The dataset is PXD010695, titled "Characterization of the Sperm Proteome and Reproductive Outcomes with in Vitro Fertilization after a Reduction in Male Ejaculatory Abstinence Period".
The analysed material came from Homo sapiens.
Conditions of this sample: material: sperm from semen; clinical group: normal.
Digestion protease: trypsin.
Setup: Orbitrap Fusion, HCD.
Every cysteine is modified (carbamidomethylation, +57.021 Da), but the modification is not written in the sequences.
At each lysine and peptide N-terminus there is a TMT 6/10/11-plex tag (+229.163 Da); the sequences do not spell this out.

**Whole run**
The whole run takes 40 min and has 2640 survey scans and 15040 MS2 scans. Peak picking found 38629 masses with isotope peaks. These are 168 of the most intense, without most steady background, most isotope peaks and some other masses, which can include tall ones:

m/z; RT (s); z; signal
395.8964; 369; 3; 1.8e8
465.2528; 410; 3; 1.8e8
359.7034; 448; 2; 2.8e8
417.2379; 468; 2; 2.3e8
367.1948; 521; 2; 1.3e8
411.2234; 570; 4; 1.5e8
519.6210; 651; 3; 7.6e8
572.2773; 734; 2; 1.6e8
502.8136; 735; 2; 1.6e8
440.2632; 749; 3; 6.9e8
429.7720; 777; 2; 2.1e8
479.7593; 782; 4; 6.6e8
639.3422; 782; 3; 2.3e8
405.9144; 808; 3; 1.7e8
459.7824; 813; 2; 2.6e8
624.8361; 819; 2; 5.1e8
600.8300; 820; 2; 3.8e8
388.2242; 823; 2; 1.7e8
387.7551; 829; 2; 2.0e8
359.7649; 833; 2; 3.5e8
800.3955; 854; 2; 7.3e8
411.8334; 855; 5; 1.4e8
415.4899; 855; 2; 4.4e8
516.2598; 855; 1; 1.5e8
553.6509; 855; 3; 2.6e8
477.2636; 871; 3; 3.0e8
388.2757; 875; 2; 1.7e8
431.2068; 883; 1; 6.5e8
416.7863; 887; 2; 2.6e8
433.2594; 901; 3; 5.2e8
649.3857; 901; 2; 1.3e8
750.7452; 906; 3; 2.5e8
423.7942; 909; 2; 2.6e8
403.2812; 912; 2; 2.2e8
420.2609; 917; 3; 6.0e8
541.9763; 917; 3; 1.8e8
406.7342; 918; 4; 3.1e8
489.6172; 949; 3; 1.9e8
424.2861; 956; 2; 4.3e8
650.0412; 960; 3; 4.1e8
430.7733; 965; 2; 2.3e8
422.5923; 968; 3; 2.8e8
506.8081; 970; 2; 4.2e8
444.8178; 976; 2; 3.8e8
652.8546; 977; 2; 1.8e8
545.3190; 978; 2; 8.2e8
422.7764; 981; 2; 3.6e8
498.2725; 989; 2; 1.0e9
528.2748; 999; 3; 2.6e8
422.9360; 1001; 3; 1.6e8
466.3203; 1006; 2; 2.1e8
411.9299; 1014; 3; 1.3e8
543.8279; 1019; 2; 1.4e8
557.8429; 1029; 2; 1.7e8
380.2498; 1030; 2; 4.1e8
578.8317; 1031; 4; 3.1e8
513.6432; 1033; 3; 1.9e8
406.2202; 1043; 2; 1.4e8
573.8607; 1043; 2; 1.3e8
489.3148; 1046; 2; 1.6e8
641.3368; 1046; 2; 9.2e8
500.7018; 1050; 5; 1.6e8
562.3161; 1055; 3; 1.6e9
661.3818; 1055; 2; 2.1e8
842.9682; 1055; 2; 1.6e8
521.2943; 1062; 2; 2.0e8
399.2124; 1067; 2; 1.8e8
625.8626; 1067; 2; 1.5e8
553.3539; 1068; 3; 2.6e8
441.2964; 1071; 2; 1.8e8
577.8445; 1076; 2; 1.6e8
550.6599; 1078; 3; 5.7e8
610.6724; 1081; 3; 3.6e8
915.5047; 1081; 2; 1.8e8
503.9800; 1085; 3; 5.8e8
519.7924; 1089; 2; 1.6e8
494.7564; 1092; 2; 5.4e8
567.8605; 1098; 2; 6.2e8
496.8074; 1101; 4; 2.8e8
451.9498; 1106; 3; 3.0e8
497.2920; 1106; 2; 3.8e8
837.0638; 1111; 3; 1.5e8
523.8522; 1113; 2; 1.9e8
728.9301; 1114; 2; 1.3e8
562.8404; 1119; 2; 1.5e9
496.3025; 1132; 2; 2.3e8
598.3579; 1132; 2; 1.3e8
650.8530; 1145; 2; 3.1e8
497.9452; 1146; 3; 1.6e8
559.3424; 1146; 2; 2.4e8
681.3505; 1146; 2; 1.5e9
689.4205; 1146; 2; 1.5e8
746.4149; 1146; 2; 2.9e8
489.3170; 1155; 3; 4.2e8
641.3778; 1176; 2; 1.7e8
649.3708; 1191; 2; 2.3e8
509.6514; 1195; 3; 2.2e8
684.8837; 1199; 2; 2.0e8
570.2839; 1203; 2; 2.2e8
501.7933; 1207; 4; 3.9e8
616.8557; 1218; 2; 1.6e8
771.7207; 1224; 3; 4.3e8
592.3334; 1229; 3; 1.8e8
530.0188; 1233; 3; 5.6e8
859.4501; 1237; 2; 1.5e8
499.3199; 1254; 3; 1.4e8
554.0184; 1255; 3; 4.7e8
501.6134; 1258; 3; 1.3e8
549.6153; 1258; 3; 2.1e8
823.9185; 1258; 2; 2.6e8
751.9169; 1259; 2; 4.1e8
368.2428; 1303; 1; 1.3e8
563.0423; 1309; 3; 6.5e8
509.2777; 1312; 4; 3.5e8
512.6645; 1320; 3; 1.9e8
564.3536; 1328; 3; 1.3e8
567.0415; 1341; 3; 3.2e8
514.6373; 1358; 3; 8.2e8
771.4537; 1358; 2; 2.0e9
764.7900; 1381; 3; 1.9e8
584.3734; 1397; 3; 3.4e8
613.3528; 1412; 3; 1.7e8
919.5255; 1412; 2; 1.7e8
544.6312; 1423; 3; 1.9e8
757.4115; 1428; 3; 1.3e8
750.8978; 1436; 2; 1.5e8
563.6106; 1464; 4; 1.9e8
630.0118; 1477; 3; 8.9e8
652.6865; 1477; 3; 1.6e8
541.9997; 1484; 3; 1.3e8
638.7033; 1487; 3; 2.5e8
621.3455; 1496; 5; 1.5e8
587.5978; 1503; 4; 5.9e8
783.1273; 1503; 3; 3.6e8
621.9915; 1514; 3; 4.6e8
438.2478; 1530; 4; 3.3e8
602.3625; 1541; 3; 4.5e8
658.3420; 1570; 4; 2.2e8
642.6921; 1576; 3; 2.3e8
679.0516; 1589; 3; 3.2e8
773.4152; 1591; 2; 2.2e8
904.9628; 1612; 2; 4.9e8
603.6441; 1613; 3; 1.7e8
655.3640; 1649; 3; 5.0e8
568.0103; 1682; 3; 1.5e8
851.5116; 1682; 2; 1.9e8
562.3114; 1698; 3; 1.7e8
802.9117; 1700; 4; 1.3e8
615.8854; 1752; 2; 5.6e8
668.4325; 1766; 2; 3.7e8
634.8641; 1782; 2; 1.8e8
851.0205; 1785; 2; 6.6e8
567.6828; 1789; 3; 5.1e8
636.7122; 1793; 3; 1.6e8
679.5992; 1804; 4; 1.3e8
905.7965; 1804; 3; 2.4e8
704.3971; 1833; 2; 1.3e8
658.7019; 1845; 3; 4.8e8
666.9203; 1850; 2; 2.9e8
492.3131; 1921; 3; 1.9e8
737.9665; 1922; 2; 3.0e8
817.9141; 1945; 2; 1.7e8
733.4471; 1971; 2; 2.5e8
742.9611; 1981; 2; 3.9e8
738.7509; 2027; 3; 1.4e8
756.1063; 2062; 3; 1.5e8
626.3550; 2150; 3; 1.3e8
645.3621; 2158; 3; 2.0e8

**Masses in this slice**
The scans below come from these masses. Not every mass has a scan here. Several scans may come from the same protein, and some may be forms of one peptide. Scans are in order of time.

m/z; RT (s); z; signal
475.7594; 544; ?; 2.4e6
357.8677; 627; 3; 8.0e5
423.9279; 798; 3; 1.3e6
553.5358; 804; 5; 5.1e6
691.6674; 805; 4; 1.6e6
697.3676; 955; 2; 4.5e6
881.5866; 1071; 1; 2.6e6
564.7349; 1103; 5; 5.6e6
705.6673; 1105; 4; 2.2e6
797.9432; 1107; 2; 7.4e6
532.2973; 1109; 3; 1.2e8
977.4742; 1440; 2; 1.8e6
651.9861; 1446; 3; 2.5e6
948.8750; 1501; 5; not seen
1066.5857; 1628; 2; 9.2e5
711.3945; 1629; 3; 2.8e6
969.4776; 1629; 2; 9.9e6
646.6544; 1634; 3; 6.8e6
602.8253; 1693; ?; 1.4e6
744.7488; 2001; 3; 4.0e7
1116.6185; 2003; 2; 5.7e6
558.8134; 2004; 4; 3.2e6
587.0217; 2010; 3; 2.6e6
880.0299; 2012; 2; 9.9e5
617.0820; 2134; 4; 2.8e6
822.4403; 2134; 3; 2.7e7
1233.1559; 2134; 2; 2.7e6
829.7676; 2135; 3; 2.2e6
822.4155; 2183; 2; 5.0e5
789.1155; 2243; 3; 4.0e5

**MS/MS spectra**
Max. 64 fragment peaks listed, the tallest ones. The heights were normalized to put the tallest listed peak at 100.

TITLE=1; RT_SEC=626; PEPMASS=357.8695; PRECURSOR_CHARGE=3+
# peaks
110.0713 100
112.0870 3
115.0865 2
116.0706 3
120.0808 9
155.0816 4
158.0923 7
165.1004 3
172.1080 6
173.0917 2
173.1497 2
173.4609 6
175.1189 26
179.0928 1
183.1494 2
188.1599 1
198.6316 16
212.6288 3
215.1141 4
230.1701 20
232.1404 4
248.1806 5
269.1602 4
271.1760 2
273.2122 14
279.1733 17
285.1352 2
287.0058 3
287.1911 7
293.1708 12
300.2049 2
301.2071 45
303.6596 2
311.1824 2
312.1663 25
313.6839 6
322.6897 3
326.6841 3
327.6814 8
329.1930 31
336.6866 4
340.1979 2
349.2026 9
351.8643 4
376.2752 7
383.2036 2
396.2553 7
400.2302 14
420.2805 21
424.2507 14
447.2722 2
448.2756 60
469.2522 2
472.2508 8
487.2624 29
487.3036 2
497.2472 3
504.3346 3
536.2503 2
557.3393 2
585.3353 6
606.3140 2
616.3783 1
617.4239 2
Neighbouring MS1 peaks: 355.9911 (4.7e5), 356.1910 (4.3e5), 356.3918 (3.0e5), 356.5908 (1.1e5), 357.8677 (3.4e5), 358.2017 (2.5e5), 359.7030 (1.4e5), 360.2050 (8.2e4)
Best candidate: AFHSAPGR, 0.99
Annotation:
imm H 110.0713
imm R-NH3 112.0870
imm F 120.0808
PG internal 155.0816
y1-NH3 158.0923
y3++ 165.1004
y1 175.1189
y2-NH3 215.1141
tag ion 230.1701
y2 232.1404
a1 273.2122
FH internal 285.1352
b3++ 293.1708
b1 301.2071
y6-H2O++ 303.6596
y3-H2O 311.1824
y3-NH3 312.1663
b4-H2O++ 327.6814
y3 329.1930
b4++ 336.6866
parent-H2O+++ 351.8643
y4-NH3 383.2036
y4 400.2302
a2 420.2805
b2 448.2756
y5-H2O 469.2522
y5 487.2624
a3 557.3393
b3 585.3353
y6-H2O 606.3140

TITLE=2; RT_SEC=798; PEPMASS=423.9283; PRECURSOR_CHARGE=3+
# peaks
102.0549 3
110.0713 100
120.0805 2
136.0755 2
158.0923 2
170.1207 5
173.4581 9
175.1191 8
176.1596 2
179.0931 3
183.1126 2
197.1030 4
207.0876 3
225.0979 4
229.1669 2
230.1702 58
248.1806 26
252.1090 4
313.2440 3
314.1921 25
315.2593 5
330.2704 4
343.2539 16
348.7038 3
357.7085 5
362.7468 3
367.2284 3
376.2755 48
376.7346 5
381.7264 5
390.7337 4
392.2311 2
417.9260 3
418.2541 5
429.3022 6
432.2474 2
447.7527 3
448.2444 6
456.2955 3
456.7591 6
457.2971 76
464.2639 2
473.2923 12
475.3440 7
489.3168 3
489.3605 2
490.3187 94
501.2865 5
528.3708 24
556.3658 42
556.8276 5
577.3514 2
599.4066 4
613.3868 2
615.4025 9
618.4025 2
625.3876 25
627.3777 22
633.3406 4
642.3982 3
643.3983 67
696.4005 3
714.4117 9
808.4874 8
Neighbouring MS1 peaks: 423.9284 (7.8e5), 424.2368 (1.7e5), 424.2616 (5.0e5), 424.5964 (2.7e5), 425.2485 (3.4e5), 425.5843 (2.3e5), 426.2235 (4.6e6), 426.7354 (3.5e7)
Best candidate: LNVSHNK, 0.99
Annotation:
imm H 110.0713
SH-CO internal 197.1030
SH-H2O internal 207.0876
SH internal 225.0979
tag ion 230.1702
HN internal 252.1090
y3++ 314.1921
a1 315.2593
b1 343.2539
y4-H2O++ 348.7038
y4++ 357.7085
y1 376.2755
b5-H2O++ 381.7264
b5++ 390.7337
parent-H2O+++ 417.9260
parent-NH3+++ 418.2541
a2 429.3022
b6++ 447.7527
b2 457.2971
y6++ 464.2639
y2-NH3 473.2923
y2 490.3187
a3 528.3708
b3 556.3658
a4 615.4025
b4-H2O 625.3876
y3 627.3777
b4 643.3983
y4-H2O 696.4005
y4 714.4117

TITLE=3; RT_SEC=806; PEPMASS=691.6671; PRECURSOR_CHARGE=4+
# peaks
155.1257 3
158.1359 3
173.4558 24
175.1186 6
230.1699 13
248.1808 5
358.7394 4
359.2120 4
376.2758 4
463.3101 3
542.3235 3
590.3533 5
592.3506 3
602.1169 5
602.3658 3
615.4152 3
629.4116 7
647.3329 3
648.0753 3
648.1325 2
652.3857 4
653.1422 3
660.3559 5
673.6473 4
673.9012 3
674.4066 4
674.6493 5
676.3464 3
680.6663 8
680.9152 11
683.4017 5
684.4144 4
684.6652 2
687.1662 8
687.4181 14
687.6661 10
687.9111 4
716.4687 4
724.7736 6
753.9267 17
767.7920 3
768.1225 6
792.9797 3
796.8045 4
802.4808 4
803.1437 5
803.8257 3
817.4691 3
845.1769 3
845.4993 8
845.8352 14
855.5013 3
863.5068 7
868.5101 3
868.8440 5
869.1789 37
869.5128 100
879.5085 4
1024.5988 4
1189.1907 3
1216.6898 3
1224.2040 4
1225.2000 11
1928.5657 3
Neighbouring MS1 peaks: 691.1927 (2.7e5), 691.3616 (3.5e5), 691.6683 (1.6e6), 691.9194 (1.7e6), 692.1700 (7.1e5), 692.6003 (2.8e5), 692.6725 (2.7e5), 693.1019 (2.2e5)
Best candidate: EKPSKPTEKTEESK, 0.99
Annotation:
tag ion 230.1699
b2++ 358.7394
b1 359.2120
y1 376.2758
y2 463.3101
y6++ 590.3533
y3 592.3506
y13++++ 602.1169
y13++++ iso1 602.3658
b5++ 629.4116
b9+++ 648.0753
y12+++ 683.4017
parent-H2O++++ 687.1662
parent-NH3++++ 687.4181
parent-NH3++++ iso1 687.6661
parent-NH3++++ iso2 687.9111
b2 716.4687
b11+++ 724.7736
y9++ 753.9267
b12+++ 767.7920
b12+++ iso1 768.1225
b8++ 792.9797
b13+++ 796.8045
y13+++ 802.4808
y12++ 1024.5988

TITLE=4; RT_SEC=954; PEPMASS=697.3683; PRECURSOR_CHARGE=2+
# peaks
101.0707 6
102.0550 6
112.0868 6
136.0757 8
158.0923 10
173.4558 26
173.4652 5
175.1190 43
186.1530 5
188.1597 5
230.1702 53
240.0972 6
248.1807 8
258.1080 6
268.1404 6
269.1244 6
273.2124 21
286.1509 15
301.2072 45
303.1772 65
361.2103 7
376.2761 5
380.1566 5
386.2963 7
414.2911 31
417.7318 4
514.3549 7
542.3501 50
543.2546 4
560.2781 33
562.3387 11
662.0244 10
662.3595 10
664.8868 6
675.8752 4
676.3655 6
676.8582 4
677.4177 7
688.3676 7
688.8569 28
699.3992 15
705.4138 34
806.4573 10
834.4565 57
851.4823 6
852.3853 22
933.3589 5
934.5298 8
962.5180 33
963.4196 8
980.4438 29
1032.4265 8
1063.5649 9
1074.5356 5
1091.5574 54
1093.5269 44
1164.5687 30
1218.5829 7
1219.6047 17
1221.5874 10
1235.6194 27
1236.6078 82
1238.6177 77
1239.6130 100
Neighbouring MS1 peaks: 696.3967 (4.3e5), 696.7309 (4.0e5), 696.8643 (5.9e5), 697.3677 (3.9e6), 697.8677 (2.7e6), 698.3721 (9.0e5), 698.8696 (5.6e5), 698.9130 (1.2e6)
Best candidate: ALQYEQEQR, 0.99
Annotation:
imm Q 101.0707
imm E 102.0550
imm R-NH3 112.0868
imm Y 136.0757
y1-NH3 158.0923
y1 175.1190
tag ion 230.1702
EQ-H2O internal 240.0972
EQ internal 258.1080
a1 273.2124
y2-NH3 286.1509
b1 301.2072
y2 303.1772
a2 386.2963
b2 414.2911
a3 514.3549
b3 542.3501
y4-NH3 543.2546
y4 560.2781
a4 677.4177
parent-H2O++ 688.3676
parent-NH3++ 688.8569
b4 705.4138
a5 806.4573
b5 834.4565
y6 852.3853
b6 962.5180
y7-NH3 963.4196
y7 980.4438
a7 1063.5649
b7-NH3 1074.5356
b7 1091.5574
y8 1093.5269
b8 1219.6047

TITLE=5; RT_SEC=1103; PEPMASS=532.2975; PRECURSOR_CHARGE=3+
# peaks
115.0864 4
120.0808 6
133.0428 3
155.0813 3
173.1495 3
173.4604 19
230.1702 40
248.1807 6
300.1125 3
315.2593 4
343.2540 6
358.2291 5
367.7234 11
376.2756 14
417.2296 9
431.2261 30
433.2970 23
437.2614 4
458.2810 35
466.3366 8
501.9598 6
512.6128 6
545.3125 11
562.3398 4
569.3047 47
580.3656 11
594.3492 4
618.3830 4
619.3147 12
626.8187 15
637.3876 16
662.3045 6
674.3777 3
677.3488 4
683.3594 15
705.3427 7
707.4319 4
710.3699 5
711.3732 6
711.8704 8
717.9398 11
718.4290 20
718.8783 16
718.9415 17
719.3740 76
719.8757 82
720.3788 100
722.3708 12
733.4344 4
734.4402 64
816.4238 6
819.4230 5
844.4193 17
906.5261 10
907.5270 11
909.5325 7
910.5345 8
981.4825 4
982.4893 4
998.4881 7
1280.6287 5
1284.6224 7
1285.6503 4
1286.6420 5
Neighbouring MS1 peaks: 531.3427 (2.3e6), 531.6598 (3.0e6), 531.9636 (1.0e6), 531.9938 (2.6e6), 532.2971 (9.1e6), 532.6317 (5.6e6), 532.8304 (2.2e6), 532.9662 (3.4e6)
Best candidate: LDSCRPGFGK, 0.99
Annotation:
imm F 120.0808
imm C(cam) 133.0428
tag ion 230.1702
a1 315.2593
b1 343.2540
y5++ 367.7234
y1 376.2756
b5++ 431.2261
y2 433.2970
y6-NH3++ 437.2614
b2 458.2810
b3 545.3125
y8++ 569.3047
y3 580.3656
y9++ 626.8187
y4 637.3876
a4 677.3488
b4 705.3427
y5 734.4402
b5-NH3 844.4193
b7-NH3 998.4881

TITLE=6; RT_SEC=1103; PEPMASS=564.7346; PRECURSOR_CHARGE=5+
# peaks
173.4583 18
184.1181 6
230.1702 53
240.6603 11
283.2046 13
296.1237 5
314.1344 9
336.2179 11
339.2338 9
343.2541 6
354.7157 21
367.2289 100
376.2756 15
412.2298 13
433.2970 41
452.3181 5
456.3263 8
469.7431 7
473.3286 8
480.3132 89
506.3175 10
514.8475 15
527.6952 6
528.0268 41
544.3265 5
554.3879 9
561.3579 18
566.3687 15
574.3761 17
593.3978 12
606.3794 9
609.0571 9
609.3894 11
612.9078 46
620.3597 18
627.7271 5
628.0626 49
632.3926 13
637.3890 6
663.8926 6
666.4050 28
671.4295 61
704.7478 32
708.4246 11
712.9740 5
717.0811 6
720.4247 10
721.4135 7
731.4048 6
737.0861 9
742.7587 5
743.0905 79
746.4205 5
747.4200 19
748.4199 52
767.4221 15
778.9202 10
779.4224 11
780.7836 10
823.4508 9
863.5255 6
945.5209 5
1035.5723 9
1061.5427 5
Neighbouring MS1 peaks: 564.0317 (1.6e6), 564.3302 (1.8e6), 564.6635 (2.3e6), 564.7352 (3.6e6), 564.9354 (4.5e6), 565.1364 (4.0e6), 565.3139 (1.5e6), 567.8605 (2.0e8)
Best candidate: HLLDDN[Deamidated]GQDKPVKPPTK, 0.98
Annotation:
b1++ 184.1181
tag ion 230.1702
b2++ 240.6603
y4++ 336.2179
a1 339.2338
b4++ 354.7157
b1 367.2289
y1 376.2756
b5++ 412.2298
a2 452.3181
b6++ 469.7431
b2 480.3132
y5++ 514.8475
y8+++ 528.0268
KPV internal 554.3879
y9+++ 566.3687
y3 574.3761
b3 593.3978
y10+++ 609.0571
y10+++ iso1 609.3894
y7++ 612.9078
y11+++ 628.0626
y12+++ 666.4050
y4 671.4295
y13+++ 704.7478
b4 708.4246
b13+++ 717.0811
y14+++ 743.0905
y15+++ 780.7836
b5 823.4508

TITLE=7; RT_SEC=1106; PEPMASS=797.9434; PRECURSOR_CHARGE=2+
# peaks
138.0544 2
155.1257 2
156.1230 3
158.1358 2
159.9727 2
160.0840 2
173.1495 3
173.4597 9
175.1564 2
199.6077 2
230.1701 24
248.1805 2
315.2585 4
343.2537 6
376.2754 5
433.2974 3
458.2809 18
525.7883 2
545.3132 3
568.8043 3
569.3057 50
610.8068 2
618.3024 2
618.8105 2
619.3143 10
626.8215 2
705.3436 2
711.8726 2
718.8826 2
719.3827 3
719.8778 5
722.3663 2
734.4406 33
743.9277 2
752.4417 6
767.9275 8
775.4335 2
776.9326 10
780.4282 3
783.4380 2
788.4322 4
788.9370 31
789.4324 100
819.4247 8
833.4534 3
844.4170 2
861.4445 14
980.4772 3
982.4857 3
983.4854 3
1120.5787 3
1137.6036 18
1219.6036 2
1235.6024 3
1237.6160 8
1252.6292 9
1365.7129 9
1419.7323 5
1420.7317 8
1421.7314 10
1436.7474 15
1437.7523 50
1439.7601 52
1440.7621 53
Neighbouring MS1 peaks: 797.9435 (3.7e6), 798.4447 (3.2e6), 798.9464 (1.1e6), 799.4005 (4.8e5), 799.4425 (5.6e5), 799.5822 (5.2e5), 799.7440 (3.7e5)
Same neutral mass as scan 5, in a different charge state and at about the same time. Shared peaks include that scan's b2, b3, b4, y1, y2, y5, y8++ and y9++.
Best candidate: LDSCRPGFGK, 0.99
Annotation:
tag ion 230.1701
a1 315.2585
b1 343.2537
y1 376.2754
y2 433.2974
b2 458.2809
y7++ 525.7883
b3 545.3132
y8++ 569.3057
y9-NH3++ 618.3024
y9++ 626.8215
b4 705.3436
y5 734.4406
parent-H2O++ 788.9370
parent-NH3++ 789.4324
a5 833.4534
b5-NH3 844.4170
b5 861.4445
y8-NH3 1120.5787
y8 1137.6036
b9 1219.6036
y9-NH3 1235.6024
y9 1252.6292

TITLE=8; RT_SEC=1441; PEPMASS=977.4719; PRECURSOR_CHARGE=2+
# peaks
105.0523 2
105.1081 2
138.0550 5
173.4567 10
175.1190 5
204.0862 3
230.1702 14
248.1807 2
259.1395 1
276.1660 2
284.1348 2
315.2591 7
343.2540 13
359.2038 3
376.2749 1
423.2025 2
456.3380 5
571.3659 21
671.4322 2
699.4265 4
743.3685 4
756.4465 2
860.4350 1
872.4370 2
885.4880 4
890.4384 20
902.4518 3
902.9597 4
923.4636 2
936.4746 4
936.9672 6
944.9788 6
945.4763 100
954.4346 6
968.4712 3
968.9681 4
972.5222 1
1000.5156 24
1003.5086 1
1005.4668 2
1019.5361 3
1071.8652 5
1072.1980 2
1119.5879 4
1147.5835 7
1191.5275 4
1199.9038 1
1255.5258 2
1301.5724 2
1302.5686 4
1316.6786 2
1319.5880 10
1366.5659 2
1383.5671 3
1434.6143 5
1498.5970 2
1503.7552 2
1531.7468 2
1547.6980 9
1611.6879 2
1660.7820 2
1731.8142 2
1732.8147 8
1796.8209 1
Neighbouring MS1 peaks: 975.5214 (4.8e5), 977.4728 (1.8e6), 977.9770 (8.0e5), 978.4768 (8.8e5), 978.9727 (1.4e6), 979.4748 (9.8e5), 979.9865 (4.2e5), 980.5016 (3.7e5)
Best candidate: ILDQGEDFPASEM[Oxidation]TR, 0.99
Annotation:
y1 175.1190
tag ion 230.1702
y2-NH3 259.1395
y2 276.1660
a1 315.2591
b1 343.2540
y3-CH4SO 359.2038
y3 423.2025
b2 456.3380
b3 571.3659
a4 671.4322
b4 699.4265
y7-CH4SO 743.3685
b5 756.4465
b6 885.4880
y8-CH4SO 890.4384
parent-CH4SO++ 945.4763
y8 954.4346
parent-H2O++ 968.4712
parent-NH3++ 968.9681
a7 972.5222
b7 1000.5156
y9-CH4SO 1005.4668
a8 1119.5879
b8 1147.5835
y11-CH4SO 1191.5275
y11 1255.5258
y12-CH4SO 1319.5880
y12-NH3 1366.5659
y13-CH4SO 1434.6143
a12 1503.7552
b12 1531.7468
y14-CH4SO 1547.6980
y14 1611.6879
b13-H2O 1660.7820

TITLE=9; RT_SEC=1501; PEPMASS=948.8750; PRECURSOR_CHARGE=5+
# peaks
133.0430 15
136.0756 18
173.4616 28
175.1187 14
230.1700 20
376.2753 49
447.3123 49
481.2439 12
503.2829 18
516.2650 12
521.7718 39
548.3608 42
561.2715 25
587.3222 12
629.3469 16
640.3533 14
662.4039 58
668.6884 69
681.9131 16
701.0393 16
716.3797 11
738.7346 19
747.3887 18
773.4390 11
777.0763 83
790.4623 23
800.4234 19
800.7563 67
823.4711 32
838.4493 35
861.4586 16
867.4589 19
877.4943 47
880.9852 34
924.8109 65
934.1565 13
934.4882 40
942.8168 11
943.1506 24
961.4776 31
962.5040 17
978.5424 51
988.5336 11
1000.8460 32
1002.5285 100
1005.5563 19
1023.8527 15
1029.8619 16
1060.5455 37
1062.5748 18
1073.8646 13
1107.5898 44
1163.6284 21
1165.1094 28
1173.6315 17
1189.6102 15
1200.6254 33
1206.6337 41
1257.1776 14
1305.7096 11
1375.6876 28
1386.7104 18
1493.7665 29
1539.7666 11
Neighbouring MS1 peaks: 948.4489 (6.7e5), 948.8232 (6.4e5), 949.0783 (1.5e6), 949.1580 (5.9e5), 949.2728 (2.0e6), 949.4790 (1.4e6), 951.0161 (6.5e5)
Best candidate: SEDSKKPADDQDPIDALSGDLDSCPSTTETSQNTAK, 0.99
Annotation:
imm C(cam) 133.0430
tag ion 230.1700
y1 376.2753
y2 447.3123
b5++ 503.2829
y3 548.3608
b3 561.2715
y4 662.4039
b12+++ 668.6884
b6++ 681.9131
b13+++ 701.0393
b14+++ 738.7346
y12++ 747.3887
y5-NH3 773.4390
b15+++ 777.0763
y5 790.4623
b16+++ 800.7563
b9++ 823.4711
b17+++ 838.4493
b18+++ 867.4589
y6 877.4943
b10++ 880.9852
b20+++ 924.8109
b21+++ 962.5040
y7 978.5424
b5-NH3 988.5336
b22+++ 1000.8460
b12++ 1002.5285
b5 1005.5563
b23+++ 1029.8619
y8 1107.5898
b15++ 1165.1094
b16++ 1200.6254
b17++ 1257.1776
b20++ 1386.7104
y12 1493.7665

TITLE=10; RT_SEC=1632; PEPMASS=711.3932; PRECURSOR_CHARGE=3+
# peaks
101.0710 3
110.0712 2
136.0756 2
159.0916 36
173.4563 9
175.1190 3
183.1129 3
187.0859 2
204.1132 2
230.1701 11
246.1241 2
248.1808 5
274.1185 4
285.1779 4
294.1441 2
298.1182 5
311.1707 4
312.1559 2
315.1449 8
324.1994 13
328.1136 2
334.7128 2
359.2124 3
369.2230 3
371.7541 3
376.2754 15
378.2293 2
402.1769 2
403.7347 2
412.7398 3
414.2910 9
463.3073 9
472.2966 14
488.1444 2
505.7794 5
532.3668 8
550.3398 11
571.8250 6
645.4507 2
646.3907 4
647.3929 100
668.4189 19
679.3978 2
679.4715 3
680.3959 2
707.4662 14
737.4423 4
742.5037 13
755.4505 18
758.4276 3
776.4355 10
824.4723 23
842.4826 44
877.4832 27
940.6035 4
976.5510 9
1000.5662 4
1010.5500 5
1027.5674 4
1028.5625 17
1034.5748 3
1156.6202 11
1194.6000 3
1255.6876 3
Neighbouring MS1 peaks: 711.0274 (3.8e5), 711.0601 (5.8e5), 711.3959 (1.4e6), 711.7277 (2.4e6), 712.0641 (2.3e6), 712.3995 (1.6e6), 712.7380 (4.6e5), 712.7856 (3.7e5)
Best candidate: ELPVSSWQVTEPSSK, 0.99
Annotation:
imm Q 101.0710
imm W 159.0916
tag ion 230.1701
SW-CO internal 246.1241
SW internal 274.1185
WQ internal 315.1449
y4++ 324.1994
b1 359.2124
y1 376.2754
SWQ internal 402.1769
y2 463.3073
b2 472.2966
y3 550.3398
y4 647.3929
b4 668.4189
b5-H2O 737.4423
b5 755.4505
y5-H2O 758.4276
y5 776.4355
b6-H2O 824.4723
b6 842.4826
y6 877.4832
y7 976.5510
a7 1000.5662
b7-H2O 1010.5500
b7 1028.5625
b8 1156.6202
b9 1255.6876

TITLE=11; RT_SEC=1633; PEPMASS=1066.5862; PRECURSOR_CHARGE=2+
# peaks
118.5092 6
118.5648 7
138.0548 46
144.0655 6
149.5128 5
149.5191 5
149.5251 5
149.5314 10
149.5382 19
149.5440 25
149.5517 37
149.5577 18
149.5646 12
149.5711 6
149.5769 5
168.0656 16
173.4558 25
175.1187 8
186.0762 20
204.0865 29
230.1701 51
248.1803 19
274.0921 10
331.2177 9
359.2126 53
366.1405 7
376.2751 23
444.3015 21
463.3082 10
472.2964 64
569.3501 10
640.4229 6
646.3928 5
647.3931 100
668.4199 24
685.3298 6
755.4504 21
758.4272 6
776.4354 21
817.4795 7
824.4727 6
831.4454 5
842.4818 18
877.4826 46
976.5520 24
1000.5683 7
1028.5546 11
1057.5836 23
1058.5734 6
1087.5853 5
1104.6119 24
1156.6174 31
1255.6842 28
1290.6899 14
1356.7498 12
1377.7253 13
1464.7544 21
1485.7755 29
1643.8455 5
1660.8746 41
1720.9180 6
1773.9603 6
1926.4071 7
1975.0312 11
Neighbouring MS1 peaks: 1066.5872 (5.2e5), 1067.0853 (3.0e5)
The same neutral mass as scan 10, at another charge and at about the same time. Recurring here: scan 10's b8, b9, y1, y2, y4, y5, y6 and y7.
Best candidate: ELPVSSWQVTEPSSK, 0.99
Annotation:
tag ion 230.1701
a1 331.2177
b1 359.2126
y1 376.2751
a2 444.3015
y2 463.3082
b2 472.2964
b3 569.3501
a4 640.4229
y4 647.3931
b4 668.4199
PVSSWQ internal 685.3298
b5 755.4504
y5-H2O 758.4272
y5 776.4354
b6-H2O 824.4727
b6 842.4818
y6 877.4826
y7 976.5520
a7 1000.5683
b7 1028.5546
parent-H2O++ 1057.5836
y8-NH3 1087.5853
y8 1104.6119
b8 1156.6174
b9 1255.6842
y9 1290.6899
y10 1377.7253
y11 1464.7544
b11 1485.7755
y13-NH3 1643.8455
y13 1660.8746
y14 1773.9603

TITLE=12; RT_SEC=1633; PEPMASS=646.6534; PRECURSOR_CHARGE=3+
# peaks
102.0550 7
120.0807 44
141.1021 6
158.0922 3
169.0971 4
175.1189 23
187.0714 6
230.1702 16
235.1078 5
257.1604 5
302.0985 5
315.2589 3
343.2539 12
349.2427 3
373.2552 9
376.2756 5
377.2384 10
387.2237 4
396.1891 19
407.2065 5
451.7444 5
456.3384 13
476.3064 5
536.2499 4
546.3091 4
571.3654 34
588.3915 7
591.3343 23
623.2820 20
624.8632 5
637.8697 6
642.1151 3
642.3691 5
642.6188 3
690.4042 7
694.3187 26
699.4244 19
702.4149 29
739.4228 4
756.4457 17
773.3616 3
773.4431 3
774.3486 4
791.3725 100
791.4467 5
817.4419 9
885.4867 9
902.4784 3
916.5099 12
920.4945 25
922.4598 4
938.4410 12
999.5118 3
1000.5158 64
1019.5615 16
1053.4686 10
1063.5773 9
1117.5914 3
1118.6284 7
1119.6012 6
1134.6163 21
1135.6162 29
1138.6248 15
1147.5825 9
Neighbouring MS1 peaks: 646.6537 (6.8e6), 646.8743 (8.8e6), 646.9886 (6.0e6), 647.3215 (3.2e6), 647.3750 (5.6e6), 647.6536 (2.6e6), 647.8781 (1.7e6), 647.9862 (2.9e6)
Compared with scan 8, this peptide measures about 15.99 Da lighter. Shared peaks include that scan's b2, b3, b4, b5, b6, b7, b8 and y1. Moved by the same mass: that scan's y3 to 407.2065, y8 to 938.4410.
Best candidate: ILDQGEDFPASEMTR, 0.99
Annotation:
imm E 102.0550
imm F 120.0807
PA-CO internal 141.1021
y1-NH3 158.0922
PA internal 169.0971
y1 175.1189
GE internal 187.0714
tag ion 230.1702
GED internal 302.0985
a1 315.2589
b1 343.2539
y7++ 396.1891
y3 407.2065
b2 456.3384
y4 536.2499
b3 571.3654
y5 623.2820
y6 694.3187
b4 699.4244
b5-NH3 739.4228
b5 756.4457
y7-H2O 773.3616
y7-NH3 774.3486
y7 791.3725
b6 885.4867
y8 938.4410
b7 1000.5158
y9 1053.4686
b8 1147.5825
Another precursor seems to contribute: FVDVTEVVR [z=2] - y3 373.2552, b2 476.3064, b3 591.3343, b4 690.4042, y6 702.4149, b5 791.4467, y7 817.4419, y8 916.5099, b6 920.4945, b7 1019.5615, b8 1118.6284

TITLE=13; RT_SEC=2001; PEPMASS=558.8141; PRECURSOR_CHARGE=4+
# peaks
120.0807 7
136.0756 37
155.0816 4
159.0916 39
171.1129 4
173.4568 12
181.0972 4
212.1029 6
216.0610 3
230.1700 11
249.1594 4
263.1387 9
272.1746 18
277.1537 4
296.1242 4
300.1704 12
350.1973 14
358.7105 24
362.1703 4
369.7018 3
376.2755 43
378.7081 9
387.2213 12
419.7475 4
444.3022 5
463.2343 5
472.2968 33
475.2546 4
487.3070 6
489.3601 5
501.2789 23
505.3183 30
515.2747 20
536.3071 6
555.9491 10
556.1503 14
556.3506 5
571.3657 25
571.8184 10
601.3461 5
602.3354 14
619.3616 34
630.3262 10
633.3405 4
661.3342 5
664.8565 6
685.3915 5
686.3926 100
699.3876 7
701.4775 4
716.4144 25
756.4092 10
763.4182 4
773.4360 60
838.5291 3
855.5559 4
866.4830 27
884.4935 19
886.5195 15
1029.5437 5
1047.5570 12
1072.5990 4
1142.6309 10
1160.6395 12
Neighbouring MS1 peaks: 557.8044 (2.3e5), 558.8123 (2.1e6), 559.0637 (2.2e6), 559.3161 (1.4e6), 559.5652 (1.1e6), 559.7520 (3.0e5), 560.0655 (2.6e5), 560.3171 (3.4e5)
Best candidate: EIVDPTYLWIGPNEK, 0.99
Annotation:
imm Y 136.0756
GP internal 155.0816
imm W 159.0916
IG internal 171.1129
PN internal 212.1029
tag ion 230.1700
YL-CO internal 249.1594
LW-CO internal 272.1746
YL internal 277.1537
LW internal 300.1704
y4-NH3++ 350.1973
y4++ 358.7105
PTY internal 362.1703
y1 376.2755
y5-NH3++ 378.7081
y5++ 387.2213
a2 444.3022
YLW internal 463.2343
b2 472.2968
PTYL internal 475.2546
y2-H2O 487.3070
y2 505.3183
b3 571.3657
y3-H2O 601.3461
y3-NH3 602.3354
y3 619.3616
PTYLW internal 661.3342
b4 686.3926
y4-NH3 699.3876
y4 716.4144
y5-NH3 756.4092
y5 773.4360
b6-H2O 866.4830
b6 884.4935
y6 886.5195
b7-H2O 1029.5437
b7 1047.5570
y7 1072.5990
b8-H2O 1142.6309
b8 1160.6395

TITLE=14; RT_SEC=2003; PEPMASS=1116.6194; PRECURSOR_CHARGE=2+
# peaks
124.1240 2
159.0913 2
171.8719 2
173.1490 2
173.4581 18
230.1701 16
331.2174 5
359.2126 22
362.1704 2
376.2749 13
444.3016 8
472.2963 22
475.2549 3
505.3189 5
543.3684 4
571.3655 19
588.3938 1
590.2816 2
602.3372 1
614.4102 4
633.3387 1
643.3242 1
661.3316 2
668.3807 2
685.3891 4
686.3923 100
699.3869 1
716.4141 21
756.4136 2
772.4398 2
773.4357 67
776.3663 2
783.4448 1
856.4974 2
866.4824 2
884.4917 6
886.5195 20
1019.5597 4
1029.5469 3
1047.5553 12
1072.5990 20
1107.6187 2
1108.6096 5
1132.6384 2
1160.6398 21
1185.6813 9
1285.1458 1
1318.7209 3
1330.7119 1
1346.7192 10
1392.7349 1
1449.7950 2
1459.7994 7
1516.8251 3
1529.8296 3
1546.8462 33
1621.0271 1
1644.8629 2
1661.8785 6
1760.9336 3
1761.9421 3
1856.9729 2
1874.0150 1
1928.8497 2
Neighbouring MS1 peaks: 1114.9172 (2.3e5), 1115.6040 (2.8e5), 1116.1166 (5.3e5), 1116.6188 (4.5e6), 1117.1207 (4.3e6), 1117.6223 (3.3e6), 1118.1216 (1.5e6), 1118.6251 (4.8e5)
Same neutral mass as scan 13, at another charge and at about the same time. Shared peaks include that scan's b7, b8, y1, y2, y4, y5, y6 and y7.
Best candidate: EIVDPTYLWIGPNEK, 0.99
Annotation:
imm W 159.0913
tag ion 230.1701
a1 331.2174
b1 359.2126
PTY internal 362.1704
y1 376.2749
a2 444.3016
b2 472.2963
PTYL internal 475.2549
y2 505.3189
a3 543.3684
b3 571.3655
y3-NH3 602.3372
PTYLW internal 661.3316
b4-H2O 668.3807
b4 686.3923
y4-NH3 699.3869
y4 716.4141
y5-NH3 756.4136
y5 773.4357
b5 783.4448
a6 856.4974
b6-H2O 866.4824
b6 884.4917
y6 886.5195
a7 1019.5597
b7-H2O 1029.5469
b7 1047.5553
y7 1072.5990
parent-H2O++ 1107.6187
a8 1132.6384
b8 1160.6398
y8 1185.6813
a9 1318.7209
b9 1346.7192
y10 1449.7950
b10 1459.7994
b11 1516.8251
y11-NH3 1529.8296
y11 1546.8462
y12 1661.8785
y13 1760.9336
y13 iso1 1761.9421
b14 1856.9729
y14 1874.0150

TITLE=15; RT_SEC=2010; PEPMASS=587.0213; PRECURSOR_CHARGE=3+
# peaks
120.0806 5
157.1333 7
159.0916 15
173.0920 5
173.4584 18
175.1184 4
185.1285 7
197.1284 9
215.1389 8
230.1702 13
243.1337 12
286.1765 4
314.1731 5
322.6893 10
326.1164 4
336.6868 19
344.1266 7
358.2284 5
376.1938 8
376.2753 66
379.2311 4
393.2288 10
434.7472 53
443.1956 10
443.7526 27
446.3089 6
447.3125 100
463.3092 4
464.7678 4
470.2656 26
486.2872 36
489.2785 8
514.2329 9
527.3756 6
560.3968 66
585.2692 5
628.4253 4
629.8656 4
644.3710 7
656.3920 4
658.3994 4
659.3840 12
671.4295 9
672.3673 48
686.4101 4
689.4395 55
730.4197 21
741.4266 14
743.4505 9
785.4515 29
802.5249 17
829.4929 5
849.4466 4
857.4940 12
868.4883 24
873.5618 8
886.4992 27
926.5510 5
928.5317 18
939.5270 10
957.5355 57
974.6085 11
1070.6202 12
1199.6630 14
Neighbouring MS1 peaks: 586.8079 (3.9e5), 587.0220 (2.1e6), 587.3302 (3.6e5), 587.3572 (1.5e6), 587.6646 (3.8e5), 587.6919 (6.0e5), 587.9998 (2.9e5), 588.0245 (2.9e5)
Best candidate: QQWITALELAK, 0.99
Annotation:
AL-CO internal 157.1333
imm W 159.0916
TA internal 173.0920
AL internal 185.1285
IT-H2O internal 197.1284
IT internal 215.1389
tag ion 230.1702
LE internal 243.1337
ITA internal 286.1765
ALE internal 314.1731
b1 358.2284
y1 376.2753
y2 447.3125
b2 486.2872
y3 560.3968
a3 644.3710
y4-H2O 671.4295
b3 672.3673
y4 689.4395
b4 785.4515
y5 802.5249
b5-H2O 868.4883
y6 873.5618
b5 886.4992
b6-H2O 939.5270
b6 957.5355
y7 974.6085
b7 1070.6202
b8 1199.6630

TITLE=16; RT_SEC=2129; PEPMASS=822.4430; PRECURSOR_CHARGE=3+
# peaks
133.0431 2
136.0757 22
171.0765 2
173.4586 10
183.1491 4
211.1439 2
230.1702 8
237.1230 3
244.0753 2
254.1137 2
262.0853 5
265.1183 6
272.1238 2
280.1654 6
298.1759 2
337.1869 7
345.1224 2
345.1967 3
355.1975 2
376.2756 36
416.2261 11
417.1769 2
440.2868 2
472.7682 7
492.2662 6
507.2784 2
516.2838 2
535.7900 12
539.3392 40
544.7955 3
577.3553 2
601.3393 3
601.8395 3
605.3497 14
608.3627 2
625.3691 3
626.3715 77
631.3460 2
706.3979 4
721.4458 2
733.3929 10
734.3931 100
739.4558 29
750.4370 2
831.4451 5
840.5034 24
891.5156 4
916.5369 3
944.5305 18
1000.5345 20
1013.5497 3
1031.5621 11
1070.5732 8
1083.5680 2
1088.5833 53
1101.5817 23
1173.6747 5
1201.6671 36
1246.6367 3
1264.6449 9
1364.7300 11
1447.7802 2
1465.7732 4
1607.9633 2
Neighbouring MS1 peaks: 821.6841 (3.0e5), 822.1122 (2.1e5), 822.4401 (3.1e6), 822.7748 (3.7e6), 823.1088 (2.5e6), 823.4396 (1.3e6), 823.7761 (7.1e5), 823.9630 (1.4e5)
Best candidate: DFLEPLSGLYTCTLSYK, 0.99
Annotation:
imm C(cam) 133.0431
imm Y 136.0757
PL-CO internal 183.1491
PL internal 211.1439
tag ion 230.1702
YT-CO internal 237.1230
TC-H2O internal 244.0753
TC internal 262.0853
YT internal 265.1183
PLS-H2O internal 280.1654
PLS internal 298.1759
b1 345.1967
PLSG internal 355.1975
y1 376.2756
b2 492.2662
y2 539.3392
a3 577.3553
b3 605.3497
y3-H2O 608.3627
y3 626.3715
PLSGLY internal 631.3460
a4 706.3979
y4-H2O 721.4458
b4 734.3931
y4 739.4558
b5 831.4451
y5 840.5034
a6 916.5369
b6 944.5305
y6 1000.5345
b7-H2O 1013.5497
b7 1031.5621
b8-H2O 1070.5732
y7-H2O 1083.5680
b8 1088.5833
y7 1101.5817
a9 1173.6747
b9 1201.6671
y8-H2O 1246.6367
y8 1264.6449
b10 1364.7300
b11-H2O 1447.7802
b11 1465.7732

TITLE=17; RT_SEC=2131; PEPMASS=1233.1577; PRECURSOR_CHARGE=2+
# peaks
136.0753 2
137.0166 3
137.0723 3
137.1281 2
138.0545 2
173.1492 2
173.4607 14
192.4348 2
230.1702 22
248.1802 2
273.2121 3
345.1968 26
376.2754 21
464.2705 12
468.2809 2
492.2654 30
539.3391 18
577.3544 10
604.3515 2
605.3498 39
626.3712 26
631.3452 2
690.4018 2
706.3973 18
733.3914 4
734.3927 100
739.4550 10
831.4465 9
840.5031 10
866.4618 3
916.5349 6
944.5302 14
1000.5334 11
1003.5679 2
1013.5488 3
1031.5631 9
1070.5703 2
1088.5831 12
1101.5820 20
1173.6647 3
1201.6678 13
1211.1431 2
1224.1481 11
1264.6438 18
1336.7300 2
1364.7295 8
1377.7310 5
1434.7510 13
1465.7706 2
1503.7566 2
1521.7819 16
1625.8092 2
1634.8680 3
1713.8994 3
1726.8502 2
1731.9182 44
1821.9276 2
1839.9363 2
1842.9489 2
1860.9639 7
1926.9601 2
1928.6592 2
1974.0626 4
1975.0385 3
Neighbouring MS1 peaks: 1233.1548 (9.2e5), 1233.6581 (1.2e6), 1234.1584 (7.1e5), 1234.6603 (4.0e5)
The same neutral mass as scan 16, in a different charge state and at about the same time. Shared peaks include that scan's y1, y2, y3, y4, y5, y6, y7 and y8.
Best candidate: DFLEPLSGLYTCTLSYK, 0.99
Annotation:
imm Y 136.0753
tag ion 230.1702
b1 345.1968
y1 376.2754
a2 464.2705
PLSGL internal 468.2809
b2 492.2654
y2 539.3391
a3 577.3544
b3 605.3498
y3 626.3712
PLSGLY internal 631.3452
a4 706.3973
b4 734.3927
y4 739.4550
b5 831.4465
y5 840.5031
y13++ 866.4618
a6 916.5349
b6 944.5302
y6 1000.5334
a7 1003.5679
b7-H2O 1013.5488
b7 1031.5631
b8-H2O 1070.5703
b8 1088.5831
y7 1101.5820
a9 1173.6647
b9 1201.6678
parent-H2O++ 1224.1481
y8 1264.6438
a10 1336.7300
b10 1364.7295
y9 1377.7310
y10 1434.7510
b11 1465.7706
y11 1521.7819
b12 1625.8092
y12 1634.8680
y13-H2O 1713.8994
b13 1726.8502
y13 1731.9182
b14-H2O 1821.9276
b14 1839.9363
y14-H2O 1842.9489
y14 1860.9639
b15 1926.9601
y15 1974.0626

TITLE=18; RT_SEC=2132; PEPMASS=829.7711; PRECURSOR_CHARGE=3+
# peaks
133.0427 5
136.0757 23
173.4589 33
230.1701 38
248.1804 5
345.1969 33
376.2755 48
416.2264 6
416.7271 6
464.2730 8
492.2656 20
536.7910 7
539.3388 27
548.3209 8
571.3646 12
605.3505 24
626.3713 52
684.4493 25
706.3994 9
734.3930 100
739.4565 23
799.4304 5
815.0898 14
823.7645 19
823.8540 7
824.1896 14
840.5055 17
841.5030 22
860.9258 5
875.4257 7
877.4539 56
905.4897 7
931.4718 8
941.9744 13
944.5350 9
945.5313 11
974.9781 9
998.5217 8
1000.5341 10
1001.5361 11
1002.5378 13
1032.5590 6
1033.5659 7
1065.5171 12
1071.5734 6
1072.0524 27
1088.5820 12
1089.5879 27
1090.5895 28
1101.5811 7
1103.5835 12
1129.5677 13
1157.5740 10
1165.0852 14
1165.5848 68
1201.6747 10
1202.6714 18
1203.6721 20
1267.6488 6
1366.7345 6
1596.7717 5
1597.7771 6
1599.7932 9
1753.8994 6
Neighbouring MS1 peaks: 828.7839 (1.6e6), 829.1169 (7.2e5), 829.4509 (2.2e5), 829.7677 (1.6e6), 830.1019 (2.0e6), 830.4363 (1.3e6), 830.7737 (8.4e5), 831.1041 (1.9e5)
Best candidate: unassigned

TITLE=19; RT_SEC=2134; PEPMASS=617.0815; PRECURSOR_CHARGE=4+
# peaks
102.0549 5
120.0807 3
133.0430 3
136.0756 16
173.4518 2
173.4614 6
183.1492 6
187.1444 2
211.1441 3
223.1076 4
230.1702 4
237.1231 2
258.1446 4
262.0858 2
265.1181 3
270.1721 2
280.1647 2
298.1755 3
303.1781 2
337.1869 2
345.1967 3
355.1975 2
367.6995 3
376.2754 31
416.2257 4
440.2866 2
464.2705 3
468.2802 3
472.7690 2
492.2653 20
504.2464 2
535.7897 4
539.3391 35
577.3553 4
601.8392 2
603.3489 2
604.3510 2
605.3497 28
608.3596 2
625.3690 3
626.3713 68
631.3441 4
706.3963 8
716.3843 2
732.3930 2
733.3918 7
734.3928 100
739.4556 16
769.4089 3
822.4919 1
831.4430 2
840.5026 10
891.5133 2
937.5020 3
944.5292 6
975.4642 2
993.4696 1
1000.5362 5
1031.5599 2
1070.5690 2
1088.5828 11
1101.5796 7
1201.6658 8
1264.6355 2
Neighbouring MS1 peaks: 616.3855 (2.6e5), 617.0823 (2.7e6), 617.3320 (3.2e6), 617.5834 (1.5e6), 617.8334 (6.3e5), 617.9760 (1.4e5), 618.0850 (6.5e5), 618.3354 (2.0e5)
The same neutral mass as scan 17, in a different charge state and at about the same time. Recurring here: that scan's y1, y2, y3, y4, y5, y6, y7 and y8.
Best candidate: DFLEPLSGLYTCTLSYK, 0.99
Annotation:
imm E 102.0549
imm F 120.0807
imm C(cam) 133.0430
imm Y 136.0756
PL-CO internal 183.1492
PL internal 211.1441
tag ion 230.1702
YT-CO internal 237.1231
LSG internal 258.1446
TC internal 262.0858
YT internal 265.1181
y2++ 270.1721
PLS-H2O internal 280.1647
PLS internal 298.1755
b1 345.1967
PLSG internal 355.1975
y1 376.2754
a2 464.2705
PLSGL internal 468.2802
b2 492.2653
y2 539.3391
a3 577.3553
b3 605.3497
y3-H2O 608.3596
y3 626.3713
PLSGLY internal 631.3441
a4 706.3963
b4-H2O 716.3843
b4 734.3928
y4 739.4556
y5-H2O 822.4919
b5 831.4430
y5 840.5026
b6 944.5292
y6 1000.5362
b7 1031.5599
b8-H2O 1070.5690
b8 1088.5828
y7 1101.5796
b9 1201.6658
y8 1264.6355

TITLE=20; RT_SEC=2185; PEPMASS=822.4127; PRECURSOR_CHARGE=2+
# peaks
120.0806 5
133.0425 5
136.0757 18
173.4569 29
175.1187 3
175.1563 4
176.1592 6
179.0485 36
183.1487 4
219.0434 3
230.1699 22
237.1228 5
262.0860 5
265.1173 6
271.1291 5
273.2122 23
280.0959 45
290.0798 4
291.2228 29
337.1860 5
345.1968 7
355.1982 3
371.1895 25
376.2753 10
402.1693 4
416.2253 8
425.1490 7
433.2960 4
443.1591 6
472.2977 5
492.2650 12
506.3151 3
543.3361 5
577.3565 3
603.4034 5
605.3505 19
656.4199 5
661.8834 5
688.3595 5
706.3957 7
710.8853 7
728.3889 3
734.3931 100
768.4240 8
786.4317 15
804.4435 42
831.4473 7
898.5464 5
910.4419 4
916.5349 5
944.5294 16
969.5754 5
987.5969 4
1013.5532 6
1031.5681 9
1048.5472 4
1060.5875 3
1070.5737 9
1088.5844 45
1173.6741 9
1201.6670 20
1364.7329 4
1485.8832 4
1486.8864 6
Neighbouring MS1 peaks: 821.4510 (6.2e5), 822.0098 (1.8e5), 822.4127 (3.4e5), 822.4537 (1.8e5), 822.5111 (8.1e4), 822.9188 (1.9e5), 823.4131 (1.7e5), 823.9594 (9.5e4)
Relative to scan 19, this peptide measures about 821.49 Da lighter. Recurring here: that scan's b2, b3, b4, b5, b6, b7, b8 and b9. Shifted by that mass: scan 19's y6 to 179.0485 (y1 here), y7 to 280.0959 (y2 here), y8 to 443.1591 (y3 here).
Best candidate: DFLEPLSGLYTC, 0.99
Annotation:
imm F 120.0806
imm C(cam) 133.0425
imm Y 136.0757
y1 179.0485
tag ion 230.1699
YT-CO internal 237.1228
y2-H2O 262.0860
YT internal 265.1173
y2 280.0959
b1 345.1968
PLSG internal 355.1982
y3-H2O 425.1490
y3 443.1591
b2 492.2650
a3 577.3565
b3 605.3505
a4 706.3957
b4 734.3931
b5 831.4473
y8 910.4419
a6 916.5349
b6 944.5294
b7-H2O 1013.5532
b7 1031.5681
a8 1060.5875
b8-H2O 1070.5737
b8 1088.5844
a9 1173.6741
b9 1201.6670
b10 1364.7329

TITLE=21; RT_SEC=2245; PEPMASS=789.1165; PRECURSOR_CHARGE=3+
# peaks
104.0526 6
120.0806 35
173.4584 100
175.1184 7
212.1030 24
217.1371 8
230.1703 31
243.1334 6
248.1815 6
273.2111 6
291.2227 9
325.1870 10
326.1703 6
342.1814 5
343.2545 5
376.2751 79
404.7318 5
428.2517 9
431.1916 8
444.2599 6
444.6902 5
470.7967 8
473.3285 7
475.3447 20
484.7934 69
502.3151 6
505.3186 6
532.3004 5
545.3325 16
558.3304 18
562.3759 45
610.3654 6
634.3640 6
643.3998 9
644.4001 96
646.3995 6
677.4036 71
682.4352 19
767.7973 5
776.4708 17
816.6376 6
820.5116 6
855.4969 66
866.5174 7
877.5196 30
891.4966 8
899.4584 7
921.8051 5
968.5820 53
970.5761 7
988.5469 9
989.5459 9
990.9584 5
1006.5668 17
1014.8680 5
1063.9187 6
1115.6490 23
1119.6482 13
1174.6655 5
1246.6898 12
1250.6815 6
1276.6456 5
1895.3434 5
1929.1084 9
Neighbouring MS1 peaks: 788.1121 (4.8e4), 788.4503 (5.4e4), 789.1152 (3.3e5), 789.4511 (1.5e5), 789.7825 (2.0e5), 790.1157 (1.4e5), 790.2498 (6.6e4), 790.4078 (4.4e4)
Best candidate: LMAVPNLFMLETVDSVK, 0.99
Annotation:
imm M 104.0526
imm F 120.0806
PN internal 212.1030
tag ion 230.1703
LE internal 243.1334
PNL internal 325.1870
b1 343.2545
y1 376.2751
y2 475.3447
b3 545.3325
y3 562.3759
b4 644.4001
y4 677.4036
y5 776.4708
b6 855.4969
y6 877.5196
b7 968.5820
y7-H2O 988.5469
y7-H2O iso1 989.5459
y7 1006.5668
b8 1115.6490
y8 1119.6482
b9 1246.6898
y9 1250.6815

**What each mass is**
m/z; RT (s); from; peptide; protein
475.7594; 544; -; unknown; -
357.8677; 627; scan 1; AFHSAPGR; OSBP2
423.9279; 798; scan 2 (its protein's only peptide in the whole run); LNVSHNK; LRRC40 (rests on one peptide)
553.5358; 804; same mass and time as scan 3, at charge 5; EKPSKPTEKTEESK; CAST
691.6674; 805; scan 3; EKPSKPTEKTEESK; CAST
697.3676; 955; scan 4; ALQYEQEQR; OSBP2
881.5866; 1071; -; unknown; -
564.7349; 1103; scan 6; HLLDDN[Deamidated]GQDKPVKPPTK; CAST
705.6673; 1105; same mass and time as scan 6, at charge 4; HLLDDN[Deamidated]GQDKPVKPPTK; CAST
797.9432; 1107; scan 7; LDSCRPGFGK; ZPBP2
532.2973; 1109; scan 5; LDSCRPGFGK; ZPBP2
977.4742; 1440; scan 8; ILDQGEDFPASEM[Oxidation]TR; ERP29
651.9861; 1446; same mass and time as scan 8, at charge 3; ILDQGEDFPASEM[Oxidation]TR; ERP29
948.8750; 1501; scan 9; SEDSKKPADDQDPIDALSGDLDSCPSTTETSQNTAK; CAST
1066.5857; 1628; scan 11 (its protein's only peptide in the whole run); ELPVSSWQVTEPSSK; IQCK (rests on one peptide)
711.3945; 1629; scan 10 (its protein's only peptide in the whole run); ELPVSSWQVTEPSSK; IQCK (rests on one peptide)
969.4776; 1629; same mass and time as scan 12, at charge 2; ILDQGEDFPASEMTR; ERP29
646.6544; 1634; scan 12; ILDQGEDFPASEMTR; ERP29
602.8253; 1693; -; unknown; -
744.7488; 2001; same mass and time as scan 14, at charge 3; EIVDPTYLWIGPNEK; ZPBP2
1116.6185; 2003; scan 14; EIVDPTYLWIGPNEK; ZPBP2
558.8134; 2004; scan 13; EIVDPTYLWIGPNEK; ZPBP2
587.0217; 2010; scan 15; QQWITALELAK; OSBP2
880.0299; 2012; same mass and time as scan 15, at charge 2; QQWITALELAK; OSBP2
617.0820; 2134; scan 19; DFLEPLSGLYTCTLSYK; ZPBP2
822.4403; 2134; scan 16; DFLEPLSGLYTCTLSYK; ZPBP2
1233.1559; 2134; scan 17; DFLEPLSGLYTCTLSYK; ZPBP2
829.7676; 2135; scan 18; unknown; -
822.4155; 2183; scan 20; DFLEPLSGLYTC; ZPBP2
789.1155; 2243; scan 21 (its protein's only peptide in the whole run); LMAVPNLFMLETVDSVK; PLPBP (rests on one peptide)

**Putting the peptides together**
- Scans 1, 4 and 15: 3 peptides of Oxysterol-binding protein 2 (OSBP2, Q969R2). These scans cover residues 263-273, 388-396 and 416-423 of its 916 residues.
- Scans 3, 6 and 9: 3 peptides of Calpastatin (CAST, P20810). These scans cover residues 383-396, 620-636 and 638-673 of its 708 residues.
- Scans 5, 7, 13, 14, 16, 17, 19 and 20: 4 peptides of Zona pellucida-binding protein 2 (ZPBP2, Q6X784). These scans cover residues 64-78, 98-114 and 275-284 of its 338 residues.